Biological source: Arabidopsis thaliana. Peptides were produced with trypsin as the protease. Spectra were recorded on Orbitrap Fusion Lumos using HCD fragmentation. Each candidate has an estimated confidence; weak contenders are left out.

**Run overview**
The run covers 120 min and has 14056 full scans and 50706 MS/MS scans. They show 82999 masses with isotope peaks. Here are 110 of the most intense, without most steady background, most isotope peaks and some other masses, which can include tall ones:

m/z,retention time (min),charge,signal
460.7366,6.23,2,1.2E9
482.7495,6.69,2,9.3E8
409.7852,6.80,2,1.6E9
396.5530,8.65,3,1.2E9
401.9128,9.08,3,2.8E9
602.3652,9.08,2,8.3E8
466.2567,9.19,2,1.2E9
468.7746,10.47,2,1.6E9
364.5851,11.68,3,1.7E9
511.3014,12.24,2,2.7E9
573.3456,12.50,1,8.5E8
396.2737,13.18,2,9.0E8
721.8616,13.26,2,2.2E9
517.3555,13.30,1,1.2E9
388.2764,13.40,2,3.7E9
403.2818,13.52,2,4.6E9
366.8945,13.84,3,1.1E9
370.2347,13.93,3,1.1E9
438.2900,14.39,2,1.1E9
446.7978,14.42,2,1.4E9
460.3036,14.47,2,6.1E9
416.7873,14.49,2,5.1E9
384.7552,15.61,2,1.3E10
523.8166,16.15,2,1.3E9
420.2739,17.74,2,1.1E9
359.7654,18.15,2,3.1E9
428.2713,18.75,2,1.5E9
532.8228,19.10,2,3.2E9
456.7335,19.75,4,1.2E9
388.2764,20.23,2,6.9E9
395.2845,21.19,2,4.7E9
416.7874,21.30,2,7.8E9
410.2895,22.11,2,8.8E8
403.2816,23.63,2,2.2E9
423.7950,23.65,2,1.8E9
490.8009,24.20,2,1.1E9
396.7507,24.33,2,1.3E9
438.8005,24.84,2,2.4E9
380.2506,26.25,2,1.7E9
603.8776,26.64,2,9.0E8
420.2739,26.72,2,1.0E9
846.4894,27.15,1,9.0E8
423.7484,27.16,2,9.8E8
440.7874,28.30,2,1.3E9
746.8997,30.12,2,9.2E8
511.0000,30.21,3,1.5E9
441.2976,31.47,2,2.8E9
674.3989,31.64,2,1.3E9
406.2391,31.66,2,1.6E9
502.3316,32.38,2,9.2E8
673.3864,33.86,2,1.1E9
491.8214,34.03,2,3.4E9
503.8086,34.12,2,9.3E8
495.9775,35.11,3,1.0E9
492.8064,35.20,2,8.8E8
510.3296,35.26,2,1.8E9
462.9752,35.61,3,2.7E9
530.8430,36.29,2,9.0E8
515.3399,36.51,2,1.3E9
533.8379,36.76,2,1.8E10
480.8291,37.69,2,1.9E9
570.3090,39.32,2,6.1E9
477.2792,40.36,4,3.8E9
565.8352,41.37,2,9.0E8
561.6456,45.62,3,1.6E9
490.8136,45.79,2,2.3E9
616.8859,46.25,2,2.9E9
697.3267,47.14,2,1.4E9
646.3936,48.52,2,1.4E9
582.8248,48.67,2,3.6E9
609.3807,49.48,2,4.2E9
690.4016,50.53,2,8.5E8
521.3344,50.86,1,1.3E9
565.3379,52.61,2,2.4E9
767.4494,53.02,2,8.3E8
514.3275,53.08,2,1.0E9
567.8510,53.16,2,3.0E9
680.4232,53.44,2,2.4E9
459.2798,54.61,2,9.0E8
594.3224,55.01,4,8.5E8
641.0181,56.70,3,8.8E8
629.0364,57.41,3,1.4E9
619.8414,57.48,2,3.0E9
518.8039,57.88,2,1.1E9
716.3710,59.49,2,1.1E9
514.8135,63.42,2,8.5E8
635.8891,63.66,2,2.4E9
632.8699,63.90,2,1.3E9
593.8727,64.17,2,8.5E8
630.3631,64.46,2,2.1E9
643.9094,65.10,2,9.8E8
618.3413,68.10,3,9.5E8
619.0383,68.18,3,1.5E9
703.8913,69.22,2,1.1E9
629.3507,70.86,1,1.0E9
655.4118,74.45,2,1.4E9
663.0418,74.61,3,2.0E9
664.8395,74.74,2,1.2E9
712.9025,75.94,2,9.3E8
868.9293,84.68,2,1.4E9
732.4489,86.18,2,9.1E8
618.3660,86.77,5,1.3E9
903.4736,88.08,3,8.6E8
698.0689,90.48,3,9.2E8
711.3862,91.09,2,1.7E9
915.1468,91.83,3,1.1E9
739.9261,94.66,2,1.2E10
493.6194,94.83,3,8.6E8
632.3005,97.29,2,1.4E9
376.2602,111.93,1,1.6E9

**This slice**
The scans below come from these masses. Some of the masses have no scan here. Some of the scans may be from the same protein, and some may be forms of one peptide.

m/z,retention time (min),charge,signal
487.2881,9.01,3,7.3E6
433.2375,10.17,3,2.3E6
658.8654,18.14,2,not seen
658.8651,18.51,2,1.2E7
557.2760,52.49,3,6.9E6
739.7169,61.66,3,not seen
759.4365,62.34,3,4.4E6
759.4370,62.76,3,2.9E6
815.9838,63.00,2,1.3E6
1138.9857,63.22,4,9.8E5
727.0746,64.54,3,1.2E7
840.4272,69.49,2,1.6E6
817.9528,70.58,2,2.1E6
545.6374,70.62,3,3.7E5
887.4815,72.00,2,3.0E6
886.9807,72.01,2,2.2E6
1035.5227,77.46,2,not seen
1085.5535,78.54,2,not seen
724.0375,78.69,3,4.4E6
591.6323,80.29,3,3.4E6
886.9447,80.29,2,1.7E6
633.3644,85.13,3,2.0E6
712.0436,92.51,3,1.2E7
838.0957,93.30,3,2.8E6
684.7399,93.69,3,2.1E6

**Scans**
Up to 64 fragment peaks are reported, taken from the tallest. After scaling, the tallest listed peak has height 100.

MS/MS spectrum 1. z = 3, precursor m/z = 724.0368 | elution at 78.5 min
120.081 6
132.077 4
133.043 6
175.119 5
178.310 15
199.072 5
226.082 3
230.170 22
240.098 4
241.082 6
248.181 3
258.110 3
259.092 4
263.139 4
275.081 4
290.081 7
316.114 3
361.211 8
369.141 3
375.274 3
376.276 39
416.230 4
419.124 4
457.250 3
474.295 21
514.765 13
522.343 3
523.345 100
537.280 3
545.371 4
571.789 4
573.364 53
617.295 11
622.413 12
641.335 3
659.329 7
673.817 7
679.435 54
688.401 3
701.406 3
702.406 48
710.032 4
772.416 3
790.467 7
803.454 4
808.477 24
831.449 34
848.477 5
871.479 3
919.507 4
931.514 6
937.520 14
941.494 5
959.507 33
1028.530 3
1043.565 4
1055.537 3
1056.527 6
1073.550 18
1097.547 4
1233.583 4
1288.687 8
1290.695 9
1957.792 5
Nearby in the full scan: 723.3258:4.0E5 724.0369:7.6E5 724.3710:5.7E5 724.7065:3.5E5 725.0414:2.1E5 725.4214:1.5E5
What each peak is: y1 (376.28); y2 (523.35); y3 (622.41); y4 (679.44); y5 (808.48); y6 (937.52); y7 (1097.55); b1 (361.21); b2 (474.30); b3 (573.36); b4 (702.41); b5 (831.45); b6 (959.51); b7 (1073.55); b8 (1233.58); y5-H2O (790.47); y6-H2O (919.51); b6-H2O (941.49); b7-H2O (1055.54); b7-NH3 (1056.53); a3 (545.37); a5 (803.45); a6 (931.51); EQ-H2O internal (240.10); EE-H2O internal (241.08); EQ internal (258.11); EE internal (259.09); NC[+57.0215] internal (275.08); C[+57.0215]E internal (290.08); EEG internal (316.11); C[+57.0215]EE internal (419.12); immonium F (120.08); immonium C(cam) (133.04); tag ion (230.17)
Candidates:
1. [+229.1629]-MLVEEQNC[+57.0215]EEGVFK[+229.1629] (99%)

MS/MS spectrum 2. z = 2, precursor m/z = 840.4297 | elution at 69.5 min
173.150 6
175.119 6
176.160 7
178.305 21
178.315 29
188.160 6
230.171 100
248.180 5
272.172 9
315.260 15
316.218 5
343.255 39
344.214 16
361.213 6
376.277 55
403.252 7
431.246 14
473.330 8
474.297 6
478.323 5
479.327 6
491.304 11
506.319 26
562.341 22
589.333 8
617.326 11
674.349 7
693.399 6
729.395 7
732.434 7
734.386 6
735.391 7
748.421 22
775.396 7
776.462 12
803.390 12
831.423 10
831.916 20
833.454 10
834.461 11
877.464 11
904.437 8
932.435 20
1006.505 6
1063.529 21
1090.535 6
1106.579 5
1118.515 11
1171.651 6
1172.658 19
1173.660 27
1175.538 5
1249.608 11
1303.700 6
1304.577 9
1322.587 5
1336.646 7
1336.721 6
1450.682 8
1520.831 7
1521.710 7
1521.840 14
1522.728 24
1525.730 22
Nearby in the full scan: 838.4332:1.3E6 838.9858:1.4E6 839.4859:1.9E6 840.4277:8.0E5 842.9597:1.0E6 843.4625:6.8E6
What each peak is: y1 (376.28); y3 (562.34); y4 (748.42); y5 (877.46); y6 (1006.51); y7 (1063.53); y8 (1249.61); y9 (1336.65); b1 (344.21); b2 (431.25); b3 (617.33); b4 (674.35); b5 (803.39); b6 (932.44); b7 (1118.52); b8 (1175.54); b9 (1304.58); a1 (316.22); a2 (403.25); a3 (589.33); a5 (775.40); a6 (904.44); prec-H2O 2+ (831.42); prec-NH3 2+ (831.92); tag ion (230.17)
Candidates:
1. [+229.1629]-NSWGEEWGEK[+229.1629] (99%)

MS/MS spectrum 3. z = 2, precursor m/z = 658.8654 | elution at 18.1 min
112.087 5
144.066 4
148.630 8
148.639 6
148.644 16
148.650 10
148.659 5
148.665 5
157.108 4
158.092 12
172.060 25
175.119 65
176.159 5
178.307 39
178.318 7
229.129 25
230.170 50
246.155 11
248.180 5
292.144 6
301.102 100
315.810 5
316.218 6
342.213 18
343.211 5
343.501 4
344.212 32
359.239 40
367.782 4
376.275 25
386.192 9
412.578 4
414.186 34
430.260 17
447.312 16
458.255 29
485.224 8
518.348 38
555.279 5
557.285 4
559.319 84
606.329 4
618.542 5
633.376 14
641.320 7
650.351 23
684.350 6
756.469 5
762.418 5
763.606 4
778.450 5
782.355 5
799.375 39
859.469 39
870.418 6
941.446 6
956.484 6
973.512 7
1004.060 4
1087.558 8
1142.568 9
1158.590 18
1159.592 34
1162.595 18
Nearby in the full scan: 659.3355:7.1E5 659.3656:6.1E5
What each peak is: y1 (376.28); y2 (447.31); y3 (518.35); y4 (633.38); y5 (762.42); y6 (859.47); y7 (973.51); b1 (344.21); b2 (458.26); b4 (684.35); b5 (799.38); b6 (870.42); b7 (941.45); y7-NH3 (956.48); b5-NH3 (782.36); a1 (316.22); a2 (430.26); prec-NH3 2+ (650.35); tag ion (230.17)
Candidates:
1. [+229.1629]-NNPEDAAK[+229.1629] (99%)

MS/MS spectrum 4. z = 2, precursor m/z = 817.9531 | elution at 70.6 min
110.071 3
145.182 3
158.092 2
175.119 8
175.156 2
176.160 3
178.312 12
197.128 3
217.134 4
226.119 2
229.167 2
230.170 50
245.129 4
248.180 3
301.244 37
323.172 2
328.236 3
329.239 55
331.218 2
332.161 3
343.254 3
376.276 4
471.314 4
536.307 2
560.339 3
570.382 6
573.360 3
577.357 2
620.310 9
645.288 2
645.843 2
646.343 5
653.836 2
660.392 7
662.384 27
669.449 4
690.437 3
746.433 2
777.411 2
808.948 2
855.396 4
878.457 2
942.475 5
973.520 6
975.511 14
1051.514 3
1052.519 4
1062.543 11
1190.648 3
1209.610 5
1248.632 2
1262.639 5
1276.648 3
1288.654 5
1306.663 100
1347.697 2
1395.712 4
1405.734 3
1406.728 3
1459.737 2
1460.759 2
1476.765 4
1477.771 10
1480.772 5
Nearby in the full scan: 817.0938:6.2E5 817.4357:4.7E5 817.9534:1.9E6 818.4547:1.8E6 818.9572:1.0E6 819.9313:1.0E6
What each peak is: y1 (175.12); y6 (662.38); y7 (777.41); y8 (878.46); y9 (975.51); y10 (1062.54); y11 (1209.61); y12 (1306.66); y12 2+ (653.84); b1 (329.24); b3 (573.36); b4 (660.39); b7 (973.52); b10 (1248.63); b11 (1347.70); y1-NH3 (158.09); y12-H2O (1288.65); a1 (301.24); prec-H2O 2+ (808.95); PF-CO internal (217.13); PF internal (245.13); PFS internal (332.16); PFSPTD internal (645.29); tag ion (230.17)
Candidates:
1. [+229.1629]-VPFSPTDSSTVLR (99%)

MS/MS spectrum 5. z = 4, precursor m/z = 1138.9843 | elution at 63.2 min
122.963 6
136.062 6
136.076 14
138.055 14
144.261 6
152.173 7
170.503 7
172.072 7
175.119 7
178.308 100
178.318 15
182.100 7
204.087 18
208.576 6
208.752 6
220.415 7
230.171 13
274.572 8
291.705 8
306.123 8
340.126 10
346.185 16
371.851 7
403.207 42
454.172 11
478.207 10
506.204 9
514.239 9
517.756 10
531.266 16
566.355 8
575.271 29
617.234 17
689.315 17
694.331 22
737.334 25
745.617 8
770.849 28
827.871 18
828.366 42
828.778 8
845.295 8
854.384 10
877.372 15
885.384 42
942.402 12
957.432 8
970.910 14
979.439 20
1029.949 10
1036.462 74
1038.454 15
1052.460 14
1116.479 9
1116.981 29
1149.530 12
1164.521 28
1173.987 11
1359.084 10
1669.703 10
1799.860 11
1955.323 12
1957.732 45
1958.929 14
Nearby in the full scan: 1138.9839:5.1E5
What each peak is: nothing assigned
Candidates: none found

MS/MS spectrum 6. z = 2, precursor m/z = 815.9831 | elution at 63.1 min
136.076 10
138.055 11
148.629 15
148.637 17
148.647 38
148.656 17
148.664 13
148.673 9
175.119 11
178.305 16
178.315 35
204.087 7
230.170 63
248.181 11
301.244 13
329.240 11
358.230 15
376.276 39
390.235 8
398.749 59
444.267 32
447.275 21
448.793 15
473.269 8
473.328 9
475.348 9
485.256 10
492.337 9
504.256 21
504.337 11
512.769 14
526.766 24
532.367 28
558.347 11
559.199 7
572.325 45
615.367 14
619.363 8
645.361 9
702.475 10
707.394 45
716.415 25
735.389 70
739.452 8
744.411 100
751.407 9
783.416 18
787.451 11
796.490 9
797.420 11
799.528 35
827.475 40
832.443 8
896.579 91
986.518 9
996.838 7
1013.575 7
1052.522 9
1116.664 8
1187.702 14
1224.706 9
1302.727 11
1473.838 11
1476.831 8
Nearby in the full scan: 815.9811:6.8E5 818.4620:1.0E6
What each peak is: y1 (376.28); y2 (475.35); y3 (532.37); y5 (702.48); y6 (799.53); y7 (896.58); y7 2+ (448.79); y9 (1116.66); y10 (1187.70); y11 (1302.73); b1 (329.24); b2 (444.27); b4 (572.33); b5 (735.39); b6 (832.44); b8 (986.52); a1 (301.24); a5 (707.39); immonium Y (136.08); tag ion (230.17)
Candidates:
1. [+229.1629]-VDAGYPPGIGVK[+229.1629] (99%)

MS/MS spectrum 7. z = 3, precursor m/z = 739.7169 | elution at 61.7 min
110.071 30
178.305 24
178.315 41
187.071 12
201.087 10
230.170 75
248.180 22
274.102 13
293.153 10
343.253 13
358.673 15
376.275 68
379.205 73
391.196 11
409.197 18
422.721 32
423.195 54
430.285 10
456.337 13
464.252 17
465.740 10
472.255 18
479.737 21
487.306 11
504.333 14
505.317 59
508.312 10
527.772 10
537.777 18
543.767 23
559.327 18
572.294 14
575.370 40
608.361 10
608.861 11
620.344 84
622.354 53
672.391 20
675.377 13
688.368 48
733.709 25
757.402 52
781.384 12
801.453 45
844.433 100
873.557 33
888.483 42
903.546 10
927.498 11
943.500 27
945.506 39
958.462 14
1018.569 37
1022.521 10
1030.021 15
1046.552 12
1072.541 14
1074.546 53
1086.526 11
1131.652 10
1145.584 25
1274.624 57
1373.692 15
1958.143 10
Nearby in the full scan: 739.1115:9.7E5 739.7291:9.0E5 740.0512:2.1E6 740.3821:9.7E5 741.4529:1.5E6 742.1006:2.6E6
What each peak is: y1 (376.28); y2 (505.32); y3 (620.34); y4 (757.40); y4 2+ (379.21); y5 (844.43); y5 2+ (422.72); y6 (943.50); y6 2+ (472.26); y7 (1072.54); y8 2+ (572.29); b2 (430.29); b3 (559.33); b4 (688.37); b5 (801.45); b6 (888.48); b7 (945.51); b8 (1074.55); b9 (1145.58); b10 (1274.62); b11 (1373.69); y2-H2O (487.31); y7-H2O 2+ (527.77); b7-H2O (927.50); a8 (1046.55); prec-H2O 3+ (733.71); GE internal (187.07); EA internal (201.09); SGE internal (274.10); immonium H (110.07); tag ion (230.17)
Candidates:
1. [+229.1629]-SLEELSGEAEVSHDEK[+229.1629] (98%)

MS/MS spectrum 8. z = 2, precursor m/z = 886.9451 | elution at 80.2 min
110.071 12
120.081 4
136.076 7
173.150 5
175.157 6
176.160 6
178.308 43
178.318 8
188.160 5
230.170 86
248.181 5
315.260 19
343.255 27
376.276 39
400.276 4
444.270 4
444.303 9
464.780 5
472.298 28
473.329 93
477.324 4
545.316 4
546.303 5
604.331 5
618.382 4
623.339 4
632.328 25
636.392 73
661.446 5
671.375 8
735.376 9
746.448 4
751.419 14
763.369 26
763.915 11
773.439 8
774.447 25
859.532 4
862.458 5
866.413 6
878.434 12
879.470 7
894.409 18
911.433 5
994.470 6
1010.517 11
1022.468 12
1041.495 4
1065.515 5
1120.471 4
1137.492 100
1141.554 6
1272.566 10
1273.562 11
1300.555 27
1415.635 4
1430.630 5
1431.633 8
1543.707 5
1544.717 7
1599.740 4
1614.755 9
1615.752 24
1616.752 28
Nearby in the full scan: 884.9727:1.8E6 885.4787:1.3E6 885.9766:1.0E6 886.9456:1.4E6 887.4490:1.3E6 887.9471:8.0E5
What each peak is: y1 (376.28); y2 (473.33); y3 (636.39); y4 (751.42); y5 (879.47); y6 (1010.52); y7 (1141.55); y9 (1430.63); b1 (343.26); b2 (472.30); b3 (632.33); b4 (763.37); b5 (894.41); b6 (1022.47); b7 (1137.49); b8 (1300.56); y3-H2O (618.38); y5-NH3 (862.46); b7-NH3 (1120.47); a1 (315.26); a2 (444.30); a3 (604.33); a4 (735.38); a5 (866.41); a6 (994.47); a8 (1272.57); prec-NH3 2+ (878.43); immonium Y (136.08); tag ion (230.17); a8 13C (1273.56); y9 13C (1431.63)
Candidates:
1. [+229.1629]-LEC[+57.0215]MMQDYPK[+229.1629] (99%)

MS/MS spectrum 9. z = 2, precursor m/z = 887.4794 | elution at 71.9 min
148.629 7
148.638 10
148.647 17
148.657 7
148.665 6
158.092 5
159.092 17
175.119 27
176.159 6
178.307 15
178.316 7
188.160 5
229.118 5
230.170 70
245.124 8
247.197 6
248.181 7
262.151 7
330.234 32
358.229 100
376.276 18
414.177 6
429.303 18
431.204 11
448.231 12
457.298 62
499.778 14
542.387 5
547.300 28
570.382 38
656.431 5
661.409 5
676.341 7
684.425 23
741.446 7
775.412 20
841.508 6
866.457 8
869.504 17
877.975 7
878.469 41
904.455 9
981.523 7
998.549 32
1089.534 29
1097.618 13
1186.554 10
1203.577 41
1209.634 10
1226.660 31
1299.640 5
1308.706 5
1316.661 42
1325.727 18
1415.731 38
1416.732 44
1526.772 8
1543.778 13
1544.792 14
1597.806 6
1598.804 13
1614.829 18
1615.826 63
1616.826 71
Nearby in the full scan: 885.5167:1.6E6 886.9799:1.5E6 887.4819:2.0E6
What each peak is: y1 (175.12); y2 (262.15); y3 (448.23); y4 (547.30); y5 (676.34); y6 (775.41); y7 (904.46); y9 (1089.53); y10 (1203.58); y11 (1316.66); y12 (1415.73); b1 (358.23); b2 (457.30); b3 (570.38); b4 (684.43); b5 (741.45); b6 (869.50); b7 (998.55); b8 (1097.62); b9 (1226.66); b10 (1325.73); y1-NH3 (158.09); y2-NH3 (245.12); y3-NH3 (431.20); y10-NH3 (1186.55); y11-NH3 (1299.64); b7-NH3 (981.52); b9-NH3 (1209.63); b10-NH3 (1308.71); a1 (330.23); a2 (429.30); a3 (542.39); a4 (656.43); a6 (841.51); prec-H2O 2+ (877.98); prec-NH3 2+ (878.47); EV internal (229.12); immonium W (159.09); tag ion (230.17); y12 13C (1416.73)
Candidates:
1. [+229.1629]-QVLNGQEVEVWSR at M+1 (99%)

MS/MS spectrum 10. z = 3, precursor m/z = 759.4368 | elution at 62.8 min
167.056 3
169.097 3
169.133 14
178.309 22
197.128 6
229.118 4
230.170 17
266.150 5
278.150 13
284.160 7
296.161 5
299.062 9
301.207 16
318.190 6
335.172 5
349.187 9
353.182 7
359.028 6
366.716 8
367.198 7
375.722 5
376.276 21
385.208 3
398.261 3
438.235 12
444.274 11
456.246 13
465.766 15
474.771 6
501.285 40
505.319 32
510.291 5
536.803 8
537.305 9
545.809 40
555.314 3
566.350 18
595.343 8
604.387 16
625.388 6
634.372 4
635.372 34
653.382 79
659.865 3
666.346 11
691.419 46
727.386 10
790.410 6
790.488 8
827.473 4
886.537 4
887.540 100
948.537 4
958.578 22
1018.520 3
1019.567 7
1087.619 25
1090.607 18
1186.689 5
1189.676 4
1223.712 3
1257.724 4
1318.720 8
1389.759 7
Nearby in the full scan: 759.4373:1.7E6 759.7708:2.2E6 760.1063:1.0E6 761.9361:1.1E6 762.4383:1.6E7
What each peak is: y1 (376.28); y2 (505.32); y3 (604.39); y4 (691.42); y5 (790.49); y6 (887.54); y6 2+ (444.27); y7 (958.58); y8 (1087.62); y9 (1186.69); y10 (1257.72); b1 (301.21); b2 (398.26); b4 (566.35); b5 (653.38); b8 (948.54); b9 (1019.57); b10 (1090.61); b11 (1189.68); b12 (1318.72); b13 (1389.76); b5-H2O (635.37); a5 (625.39); PA internal (169.10); PV-CO internal (169.13); PV internal (197.13); VE internal (229.12); PPA internal (266.15); PPT-H2O internal (278.15); PVS internal (284.16); PPT internal (296.16); PPAS internal (353.18); PPTA internal (367.20); PPTAA internal (438.24); PPTAAV internal (537.31); tag ion (230.17)
Candidates:
1. [+229.1629]-APPASPPTAAVEAPVSVEK[+229.1629] (99%)

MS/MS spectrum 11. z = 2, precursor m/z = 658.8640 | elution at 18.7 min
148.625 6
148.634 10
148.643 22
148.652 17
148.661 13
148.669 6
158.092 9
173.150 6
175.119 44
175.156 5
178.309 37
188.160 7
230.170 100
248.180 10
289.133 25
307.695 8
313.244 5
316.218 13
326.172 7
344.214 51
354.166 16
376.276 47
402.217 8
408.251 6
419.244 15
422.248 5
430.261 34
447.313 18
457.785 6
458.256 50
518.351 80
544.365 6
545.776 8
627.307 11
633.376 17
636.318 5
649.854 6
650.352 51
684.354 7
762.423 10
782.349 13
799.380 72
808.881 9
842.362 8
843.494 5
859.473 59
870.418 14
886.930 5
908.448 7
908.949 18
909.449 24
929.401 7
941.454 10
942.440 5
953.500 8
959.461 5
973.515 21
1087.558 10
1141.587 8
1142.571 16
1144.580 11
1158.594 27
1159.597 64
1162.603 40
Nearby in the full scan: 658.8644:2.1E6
Same precursor as scan 3. Recurring here: that scan's b7, y1, y2, y3, y4, y5, y6 and y7.
What each peak is: y1 (376.28); y2 (447.31); y3 (518.35); y4 (633.38); y5 (762.42); y6 (859.47); y7 (973.52); b1 (344.21); b2 (458.26); b4 (684.35); b5 (799.38); b6 (870.42); b7 (941.45); b5-NH3 (782.35); a1 (316.22); a2 (430.26); prec-H2O 2+ (649.85); prec-NH3 2+ (650.35); tag ion (230.17)
Candidates:
1. [+229.1629]-NNPEDAAK[+229.1629] (99%)

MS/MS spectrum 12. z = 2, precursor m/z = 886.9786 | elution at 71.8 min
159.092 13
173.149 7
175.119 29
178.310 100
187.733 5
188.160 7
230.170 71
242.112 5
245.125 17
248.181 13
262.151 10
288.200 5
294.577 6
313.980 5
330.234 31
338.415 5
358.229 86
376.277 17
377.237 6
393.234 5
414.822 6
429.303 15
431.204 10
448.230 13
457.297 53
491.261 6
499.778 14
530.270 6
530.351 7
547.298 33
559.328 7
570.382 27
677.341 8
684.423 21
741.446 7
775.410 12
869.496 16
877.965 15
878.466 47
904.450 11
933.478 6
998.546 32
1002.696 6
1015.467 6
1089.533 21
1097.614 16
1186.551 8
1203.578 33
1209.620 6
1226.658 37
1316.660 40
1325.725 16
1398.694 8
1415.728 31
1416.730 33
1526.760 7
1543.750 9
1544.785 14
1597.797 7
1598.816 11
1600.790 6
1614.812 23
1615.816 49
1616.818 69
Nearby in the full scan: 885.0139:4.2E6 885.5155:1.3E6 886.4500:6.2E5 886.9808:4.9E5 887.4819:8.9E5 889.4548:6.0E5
What each peak is: y1 (175.12); y2 (262.15); y3 (448.23); y4 (547.30); y6 (775.41); y7 (904.45); y9 (1089.53); y10 (1203.58); y11 (1316.66); y12 (1415.73); b1 (358.23); b2 (457.30); b3 (570.38); b4 (684.42); b5 (741.45); b7 (998.55); b8 (1097.61); b9 (1226.66); b10 (1325.73); y2-NH3 (245.13); y3-NH3 (431.20); y4-NH3 (530.27); y10-NH3 (1186.55); y12-NH3 (1398.69); a1 (330.23); a2 (429.30); prec-H2O 2+ (877.97); prec-NH3 2+ (878.47); immonium W (159.09); tag ion (230.17); y12 13C (1416.73)
Candidates:
1. [+229.1629]-QVLNGQEVEVWSR (99%)

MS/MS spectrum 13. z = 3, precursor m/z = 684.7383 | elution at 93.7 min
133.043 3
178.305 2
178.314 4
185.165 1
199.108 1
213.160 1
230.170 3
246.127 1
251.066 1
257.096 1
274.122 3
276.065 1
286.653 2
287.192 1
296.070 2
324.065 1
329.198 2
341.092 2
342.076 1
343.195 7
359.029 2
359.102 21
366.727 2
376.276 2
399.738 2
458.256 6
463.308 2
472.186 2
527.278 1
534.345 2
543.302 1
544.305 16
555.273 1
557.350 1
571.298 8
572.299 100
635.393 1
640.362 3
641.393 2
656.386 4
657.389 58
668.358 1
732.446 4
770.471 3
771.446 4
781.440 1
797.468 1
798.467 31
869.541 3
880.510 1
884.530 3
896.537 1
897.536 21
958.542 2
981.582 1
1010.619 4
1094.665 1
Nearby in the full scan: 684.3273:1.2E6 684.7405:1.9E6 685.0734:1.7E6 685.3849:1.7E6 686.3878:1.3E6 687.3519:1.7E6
What each peak is: y1 (376.28); y2 (463.31); y3 (534.35); y4 (635.39); y5 (732.45); y5 2+ (366.73); y7 (958.54); b3 (557.35); b5 (771.45); b6 (884.53); b7 (981.58); b8 (1094.67); tag ion (230.17)
Candidates:
1. [+229.1629]-LVDVDLPIPEPTASK[+229.1629] (90%)

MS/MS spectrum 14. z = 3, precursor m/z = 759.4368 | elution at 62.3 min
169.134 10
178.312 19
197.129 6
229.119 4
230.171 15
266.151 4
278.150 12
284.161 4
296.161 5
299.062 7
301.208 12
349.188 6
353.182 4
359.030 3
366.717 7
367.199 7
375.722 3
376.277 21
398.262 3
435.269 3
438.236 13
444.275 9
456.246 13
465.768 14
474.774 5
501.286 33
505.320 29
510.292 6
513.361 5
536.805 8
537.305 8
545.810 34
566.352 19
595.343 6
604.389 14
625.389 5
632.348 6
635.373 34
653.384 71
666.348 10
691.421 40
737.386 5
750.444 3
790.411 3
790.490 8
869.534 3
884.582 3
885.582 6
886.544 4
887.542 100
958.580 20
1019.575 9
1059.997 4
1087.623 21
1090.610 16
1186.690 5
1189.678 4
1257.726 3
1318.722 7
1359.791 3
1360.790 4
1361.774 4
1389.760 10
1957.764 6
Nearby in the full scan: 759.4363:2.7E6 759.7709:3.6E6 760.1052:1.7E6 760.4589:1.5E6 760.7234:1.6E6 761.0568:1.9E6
The same precursor as scan 10. Recurring here: scan 10's y4, y5, y6, y6 2+, y7, y8, y9 and y10.
What each peak is: y1 (376.28); y2 (505.32); y3 (604.39); y4 (691.42); y5 (790.49); y6 (887.54); y6 2+ (444.28); y7 (958.58); y8 (1087.62); y9 (1186.69); y10 (1257.73); b1 (301.21); b2 (398.26); b4 (566.35); b5 (653.38); b6 (750.44); b9 (1019.58); b10 (1090.61); b11 (1189.68); b12 (1318.72); b13 (1389.76); y6-H2O (869.53); y6-H2O 2+ (435.27); b5-H2O (635.37); a5 (625.39); a13 (1361.77); PV-CO internal (169.13); PV internal (197.13); VE internal (229.12); PPA internal (266.15); PPT-H2O internal (278.15); PVS internal (284.16); PPT internal (296.16); PPAS internal (353.18); PPTA internal (367.20); PPTAA internal (438.24); PPTAAV internal (537.31); tag ion (230.17)
Candidates:
1. [+229.1629]-APPASPPTAAVEAPVSVEK[+229.1629] (99%)

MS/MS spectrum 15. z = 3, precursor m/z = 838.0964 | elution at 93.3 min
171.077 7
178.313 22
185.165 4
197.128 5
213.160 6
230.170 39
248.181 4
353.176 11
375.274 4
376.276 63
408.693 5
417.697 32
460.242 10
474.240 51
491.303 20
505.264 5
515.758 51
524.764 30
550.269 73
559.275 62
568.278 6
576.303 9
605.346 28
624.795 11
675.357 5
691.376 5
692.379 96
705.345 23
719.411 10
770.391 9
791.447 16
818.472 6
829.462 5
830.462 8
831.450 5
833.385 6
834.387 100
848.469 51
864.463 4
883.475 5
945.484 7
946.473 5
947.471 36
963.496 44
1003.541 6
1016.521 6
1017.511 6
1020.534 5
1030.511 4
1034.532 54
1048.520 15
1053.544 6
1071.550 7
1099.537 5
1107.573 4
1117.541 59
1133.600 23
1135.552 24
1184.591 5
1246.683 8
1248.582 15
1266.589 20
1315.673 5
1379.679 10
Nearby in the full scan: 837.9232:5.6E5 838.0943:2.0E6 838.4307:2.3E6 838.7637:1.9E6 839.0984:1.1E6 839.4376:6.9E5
What each peak is: y1 (376.28); y2 (491.30); y3 (605.35); y4 (692.38); y5 (791.45); y6 (848.47); y7 (963.50); y8 (1034.53); y9 (1133.60); y10 (1246.68); b2 (505.26); b3 (576.30); b4 (705.35); b5 (834.39); b6 (947.47); b7 (1048.52); b8 (1135.55); b9 (1266.59); b10 (1379.68); y4-NH3 (675.36); y6-H2O (830.46); y6-NH3 (831.45); y7-H2O (945.48); y7-NH3 (946.47); y8-H2O (1016.52); y8-NH3 (1017.51); b3-NH3 (559.28); b5-CH4SO (770.39); b6-CH4SO (883.48); b7-H2O (1030.51); b8-CH4SO (1071.55); b8-H2O (1117.54); b9-H2O (1248.58); b10-CH4SO (1315.67); LV-CO internal (185.17); LV internal (213.16); tag ion (230.17)
Candidates:
1. [+229.1629]-QM[+15.9949]AEEITSMLVADGVSNDK[+229.1629] (99%)

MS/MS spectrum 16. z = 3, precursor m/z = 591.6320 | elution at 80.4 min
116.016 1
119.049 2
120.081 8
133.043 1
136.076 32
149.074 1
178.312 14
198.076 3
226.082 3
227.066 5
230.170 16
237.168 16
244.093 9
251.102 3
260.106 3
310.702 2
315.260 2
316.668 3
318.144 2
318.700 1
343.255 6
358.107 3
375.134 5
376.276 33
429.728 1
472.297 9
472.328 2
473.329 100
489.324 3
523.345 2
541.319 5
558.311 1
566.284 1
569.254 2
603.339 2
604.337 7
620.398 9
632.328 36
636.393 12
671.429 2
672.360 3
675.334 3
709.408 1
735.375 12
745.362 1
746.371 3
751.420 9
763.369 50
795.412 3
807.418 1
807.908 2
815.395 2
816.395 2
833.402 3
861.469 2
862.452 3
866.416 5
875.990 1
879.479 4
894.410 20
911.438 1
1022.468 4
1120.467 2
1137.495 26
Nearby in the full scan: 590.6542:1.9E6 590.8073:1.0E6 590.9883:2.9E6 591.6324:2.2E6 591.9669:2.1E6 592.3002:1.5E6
Same neutral mass as scan 8, in a different charge state and at about the same time. Shared peaks include scan 8's b5, b6, b7, y1, y2, y3, y4 and y5.
What each peak is: y1 (376.28); y2 (473.33); y2 2+ (237.17); y3 (636.39); y3 2+ (318.70); y4 (751.42); y5 (879.48); b1 (343.26); b2 (472.30); b3 (632.33); b4 (763.37); b5 (894.41); b6 (1022.47); b7 (1137.50); y5-H2O (861.47); y5-NH3 (862.45); b4-H2O (745.36); b7-NH3 (1120.47); a1 (315.26); a3 (604.34); a4 (735.38); a5 (866.42); QD internal (244.09); MQ internal (260.11); MQD internal (375.13); immonium C(cam) (133.04); immonium Y (136.08); tag ion (230.17)
Candidates:
1. [+229.1629]-LEC[+57.0215]MMQDYPK[+229.1629] (99%)
Looks chimeric with: [+229.1629]-MAAGDASFTAPFK[+229.1629], 3+, precursor 591.32. Ions: y2 (523.35); y3 (620.40); b5 (675.33); b6 (746.37); b7 (833.40)

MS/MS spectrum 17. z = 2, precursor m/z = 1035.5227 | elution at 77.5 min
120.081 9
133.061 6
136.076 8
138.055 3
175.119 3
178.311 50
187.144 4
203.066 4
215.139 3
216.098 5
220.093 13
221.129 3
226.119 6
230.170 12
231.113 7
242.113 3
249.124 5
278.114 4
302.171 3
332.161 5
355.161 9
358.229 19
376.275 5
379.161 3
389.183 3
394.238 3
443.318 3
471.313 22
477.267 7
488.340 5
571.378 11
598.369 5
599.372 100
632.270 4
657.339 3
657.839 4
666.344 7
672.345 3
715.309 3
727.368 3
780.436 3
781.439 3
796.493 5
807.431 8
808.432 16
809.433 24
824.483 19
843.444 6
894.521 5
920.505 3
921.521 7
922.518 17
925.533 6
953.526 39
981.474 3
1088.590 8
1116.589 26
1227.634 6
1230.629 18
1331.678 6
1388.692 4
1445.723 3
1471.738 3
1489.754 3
What each peak is: y1 (133.06); y2 (220.09); b1 (358.23); b2 (471.31); b3 (599.37); b5 (824.48); b6 (953.53); b7 (1116.59); b8 (1230.63); b9 (1331.68); b10 (1388.69); b11 (1489.75); y2-NH3 (203.07); b11-H2O (1471.74); a2 (443.32); a3 (571.38); a5 (796.49); a6 (925.53); a7 (1088.59); TL-CO internal (187.14); TL internal (215.14); NT internal (216.10); TF-CO internal (221.13); QP internal (226.12); TF-H2O internal (231.11); TF internal (249.12); YN internal (278.11); TLS internal (302.17); PQE internal (355.16); YNT internal (379.16); PQEYN internal (632.27); immonium F (120.08); immonium Y (136.08); tag ion (230.17)
Candidates:
1. [+229.1629]-QLQPQEYNTGTFTLSN (99%)

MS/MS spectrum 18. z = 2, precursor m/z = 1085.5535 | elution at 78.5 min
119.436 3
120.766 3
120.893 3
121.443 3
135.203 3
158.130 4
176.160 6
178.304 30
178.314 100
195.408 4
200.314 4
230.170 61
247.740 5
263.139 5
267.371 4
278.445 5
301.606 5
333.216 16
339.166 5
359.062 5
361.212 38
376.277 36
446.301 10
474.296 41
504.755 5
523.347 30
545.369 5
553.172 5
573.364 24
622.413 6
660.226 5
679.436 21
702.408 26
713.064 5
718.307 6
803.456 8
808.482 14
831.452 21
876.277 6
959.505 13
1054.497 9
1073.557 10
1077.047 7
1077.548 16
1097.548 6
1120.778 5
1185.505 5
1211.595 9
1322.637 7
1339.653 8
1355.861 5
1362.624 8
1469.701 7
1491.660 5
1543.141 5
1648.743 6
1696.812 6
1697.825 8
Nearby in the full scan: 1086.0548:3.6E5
Same neutral mass as scan 1, in a different charge state and at about the same time. The peaks in common include scan 1's b6, b7, y1, y2, y3, y4, y5 and y7.
What each peak is: y1 (376.28); y2 (523.35); y3 (622.41); y4 (679.44); y5 (808.48); y7 (1097.55); y8 (1211.60); y9 (1339.65); y12 (1696.81); b1 (361.21); b2 (474.30); b3 (573.36); b4 (702.41); b5 (831.45); b6 (959.51); b7 (1073.56); b9 (1362.62); b10 (1491.66); y9-NH3 (1322.64); a1 (333.22); a2 (446.30); a3 (545.37); a5 (803.46); prec-NH3 2+ (1077.05); tag ion (230.17); prec-NH3 2+ 13C (1077.55); y12 13C (1697.83)
Candidates:
1. [+229.1629]-MLVEEQNC[+57.0215]EEGVFK[+229.1629] (99%)

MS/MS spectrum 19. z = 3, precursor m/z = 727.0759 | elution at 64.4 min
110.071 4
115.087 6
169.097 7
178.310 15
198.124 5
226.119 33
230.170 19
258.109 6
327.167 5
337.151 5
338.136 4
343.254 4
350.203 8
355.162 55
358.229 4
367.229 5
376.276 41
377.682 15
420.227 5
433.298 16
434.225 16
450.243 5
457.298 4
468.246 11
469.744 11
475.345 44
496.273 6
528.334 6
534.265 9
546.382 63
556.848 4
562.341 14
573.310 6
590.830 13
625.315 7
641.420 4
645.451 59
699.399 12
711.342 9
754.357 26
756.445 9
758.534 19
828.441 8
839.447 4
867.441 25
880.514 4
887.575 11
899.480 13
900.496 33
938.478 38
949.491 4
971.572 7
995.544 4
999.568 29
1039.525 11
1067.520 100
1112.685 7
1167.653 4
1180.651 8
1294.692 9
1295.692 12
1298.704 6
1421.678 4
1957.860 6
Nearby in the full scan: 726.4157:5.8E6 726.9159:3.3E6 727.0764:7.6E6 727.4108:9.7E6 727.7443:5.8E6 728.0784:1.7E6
What each peak is: nothing assigned
Candidates: no reliable match
Seems to contain ions of: [+229.1629]-QVALDSGVPAIAEHEGK[+229.1629], 3+, precursor 727.08. Ions: y1 (376.28); y2 (433.30); b2 (457.30); b3 (528.33); y3 (562.34); b4 (641.42); y4 (699.40); b5 (756.45); y5 (828.44); y6 (899.48); b7 (900.50); b8 (999.57); b10 (1167.65); y9 (1180.65)

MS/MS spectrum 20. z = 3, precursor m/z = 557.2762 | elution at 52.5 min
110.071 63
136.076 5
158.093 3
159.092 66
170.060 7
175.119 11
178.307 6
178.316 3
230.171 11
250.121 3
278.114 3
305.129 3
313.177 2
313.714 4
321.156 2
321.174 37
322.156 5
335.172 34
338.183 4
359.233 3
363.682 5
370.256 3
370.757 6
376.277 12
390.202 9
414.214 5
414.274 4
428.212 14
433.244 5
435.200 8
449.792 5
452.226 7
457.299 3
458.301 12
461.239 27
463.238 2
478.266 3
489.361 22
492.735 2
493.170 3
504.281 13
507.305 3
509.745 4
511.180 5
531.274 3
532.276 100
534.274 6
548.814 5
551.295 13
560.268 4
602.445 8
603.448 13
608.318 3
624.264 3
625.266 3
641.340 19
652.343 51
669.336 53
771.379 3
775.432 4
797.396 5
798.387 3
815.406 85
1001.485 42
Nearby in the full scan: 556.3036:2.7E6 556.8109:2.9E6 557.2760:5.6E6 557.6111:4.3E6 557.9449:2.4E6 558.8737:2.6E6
What each peak is: y1 (175.12); y2 (338.18); y3 (452.23); y4 (551.30); y5 (652.34); y6 (815.41); y7 (1001.49); b1 (390.20); b2 (461.24); b3 (532.28); b4 (669.34); b4 2+ (335.17); b5 2+ (428.21); b6 2+ (509.75); b7 2+ (560.27); y1-NH3 (158.09); y2-NH3 (321.16); y3-NH3 (435.20); y4-NH3 (534.27); y6-H2O (797.40); y6-NH3 (798.39); y7-NH3 2+ (492.74); a2 (433.24); a3 (504.28); a4 (641.34); NY-CO internal (250.12); NY internal (278.11); immonium H (110.07); immonium Y (136.08); immonium W (159.09); tag ion (230.17)
Candidates:
1. [+229.1629]-C[+57.0215]AAHWYTVNYR (99%)

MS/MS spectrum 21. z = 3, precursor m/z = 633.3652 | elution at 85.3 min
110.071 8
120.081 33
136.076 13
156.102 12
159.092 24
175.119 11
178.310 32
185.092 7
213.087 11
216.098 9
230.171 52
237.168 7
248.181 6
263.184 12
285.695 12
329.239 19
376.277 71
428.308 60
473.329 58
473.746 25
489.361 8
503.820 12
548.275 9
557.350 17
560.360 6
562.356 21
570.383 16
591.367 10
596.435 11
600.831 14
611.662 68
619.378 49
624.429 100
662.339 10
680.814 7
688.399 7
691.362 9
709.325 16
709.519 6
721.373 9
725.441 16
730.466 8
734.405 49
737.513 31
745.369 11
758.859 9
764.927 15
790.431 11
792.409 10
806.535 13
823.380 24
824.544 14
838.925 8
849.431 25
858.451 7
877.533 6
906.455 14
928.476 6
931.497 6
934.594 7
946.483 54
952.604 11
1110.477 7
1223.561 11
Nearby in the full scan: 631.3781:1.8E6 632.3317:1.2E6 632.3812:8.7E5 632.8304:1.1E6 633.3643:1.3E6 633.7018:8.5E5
What each peak is: y1 (376.28); y2 (562.36); y3 (619.38); y4 (734.41); y5 (849.43); y6 (946.48); y6 2+ (473.75); b1 (329.24); b2 (428.31); b4 (624.43); b5 (737.51); b6 (824.54); b7 (952.60); y6-H2O (928.48); b6-H2O (806.54); b7-H2O (934.59); a4 (596.44); a5 (709.52); PD-CO internal (185.09); PD internal (213.09); SQ internal (216.10); immonium W (159.09); tag ion (230.17)
Candidates:
1. [+229.1629]-VVPVLSQPDDGWK[+229.1629] (99%)

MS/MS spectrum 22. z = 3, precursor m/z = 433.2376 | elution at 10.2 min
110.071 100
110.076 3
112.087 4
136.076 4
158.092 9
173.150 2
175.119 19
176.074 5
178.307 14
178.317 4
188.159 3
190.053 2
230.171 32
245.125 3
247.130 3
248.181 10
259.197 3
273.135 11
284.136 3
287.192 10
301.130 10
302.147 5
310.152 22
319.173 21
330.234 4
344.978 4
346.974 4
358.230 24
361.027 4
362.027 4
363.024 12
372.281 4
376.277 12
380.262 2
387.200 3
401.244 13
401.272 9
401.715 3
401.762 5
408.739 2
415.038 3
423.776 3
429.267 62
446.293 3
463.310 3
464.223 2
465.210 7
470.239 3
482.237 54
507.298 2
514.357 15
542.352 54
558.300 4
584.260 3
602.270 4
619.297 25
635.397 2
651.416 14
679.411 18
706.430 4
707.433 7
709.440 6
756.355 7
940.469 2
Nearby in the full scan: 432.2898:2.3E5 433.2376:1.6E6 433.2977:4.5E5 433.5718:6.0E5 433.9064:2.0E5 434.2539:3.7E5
What each peak is: y1 (175.12); y3 (319.17); y4 (482.24); y5 (619.30); y5 2+ (310.15); y6 (756.36); y8 (940.47); b1 (358.23); b2 (429.27); b3 (542.35); b4 (679.41); b5 2+ (408.74); y1-NH3 (158.09); y2-NH3 (245.13); y3-NH3 (302.15); y4-H2O (464.22); y4-NH3 (465.21); y5-NH3 (602.27); a1 (330.23); a2 (401.27); a3 (514.36); a4 (651.42); HY-CO internal (273.14); HY internal (301.13); immonium H (110.07); immonium R-NH3 (112.09); immonium Y (136.08); tag ion (230.17)
Candidates:
1. [+229.1629]-QALHHYGSR (99%)

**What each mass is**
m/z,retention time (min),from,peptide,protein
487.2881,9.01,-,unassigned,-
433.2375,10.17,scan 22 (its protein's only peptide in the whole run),[+229.1629]-QALHHYGSR,T4O12.23 (Q9LQR6) (rests on one peptide)
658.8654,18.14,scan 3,[+229.1629]-NNPEDAAK[+229.1629],USP
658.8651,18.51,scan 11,[+229.1629]-NNPEDAAK[+229.1629],USP
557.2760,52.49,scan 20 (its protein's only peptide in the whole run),[+229.1629]-C[+57.0215]AAHWYTVNYR,MUR1 (or a close relative) (rests on one peptide)
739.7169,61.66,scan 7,[+229.1629]-SLEELSGEAEVSHDEK[+229.1629],PHT1-1 (or a close relative)
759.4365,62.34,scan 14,[+229.1629]-APPASPPTAAVEAPVSVEK[+229.1629],EMB3003
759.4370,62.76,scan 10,[+229.1629]-APPASPPTAAVEAPVSVEK[+229.1629],EMB3003
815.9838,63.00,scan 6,[+229.1629]-VDAGYPPGIGVK[+229.1629],PHT1-1 (or a close relative)
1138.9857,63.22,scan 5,unassigned,-
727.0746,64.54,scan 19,unassigned,-
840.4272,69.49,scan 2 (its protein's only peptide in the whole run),[+229.1629]-NSWGEEWGEK[+229.1629],CEP1 (rests on one peptide)
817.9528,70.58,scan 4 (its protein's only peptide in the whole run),[+229.1629]-VPFSPTDSSTVLR,MTA (rests on one peptide)
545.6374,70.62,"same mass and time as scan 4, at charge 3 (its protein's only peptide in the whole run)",[+229.1629]-VPFSPTDSSTVLR,MTA (rests on one peptide)
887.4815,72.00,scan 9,[+229.1629]-QVLNGQEVEVWSR at M+1,USP
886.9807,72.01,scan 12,[+229.1629]-QVLNGQEVEVWSR,USP
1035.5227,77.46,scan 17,[+229.1629]-QLQPQEYNTGTFTLSN,EMB3003
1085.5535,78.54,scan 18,[+229.1629]-MLVEEQNC[+57.0215]EEGVFK[+229.1629],P67
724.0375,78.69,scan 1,[+229.1629]-MLVEEQNC[+57.0215]EEGVFK[+229.1629],P67
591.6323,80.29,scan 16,[+229.1629]-LEC[+57.0215]MMQDYPK[+229.1629],USP
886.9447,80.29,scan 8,[+229.1629]-LEC[+57.0215]MMQDYPK[+229.1629],USP
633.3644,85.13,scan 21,[+229.1629]-VVPVLSQPDDGWK[+229.1629],FNRL
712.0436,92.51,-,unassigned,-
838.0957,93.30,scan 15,[+229.1629]-QM[+15.9949]AEEITSMLVADGVSNDK[+229.1629],FNRL
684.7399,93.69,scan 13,[+229.1629]-LVDVDLPIPEPTASK[+229.1629],P67

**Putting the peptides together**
- Scans 1, 13 and 18: 2 peptides of Pentatricopeptide repeat-containing protein At4g16390, chloroplastic (P67, Q8GWE0). These scans cover residues 71-85 and 529-542 of its 702 residues.
- Scans 3, 8, 9, 11, 12 and 16: 3 peptides of UDP-sugar pyrophosphorylase (USP, Q9C5I1). These scans cover residues 412-421, 445-452 and 490-502 of its 614 residues.
- Scans 6 and 7: 2 peptides of Inorganic phosphate transporter 1-1 (PHT1-1, Q8VYM2). These scans cover residues 471-482 and 509-524 of its 524 residues. Each could also come from a close relative.
- Scans 10, 14 and 17: 2 peptides of Dihydrolipoyllysine-residue acetyltransferase component 5 of pyruvate dehydrogenase complex, chloroplastic (EMB3003, Q9C8P0). These scans cover residues 138-156 and 371-386 of its 465 residues.
- Scans 15 and 21: 2 peptides of F9L1.8 protein (FNRL, Q9XI55). These scans cover residues 229-241 and 272-290 of its 295 residues.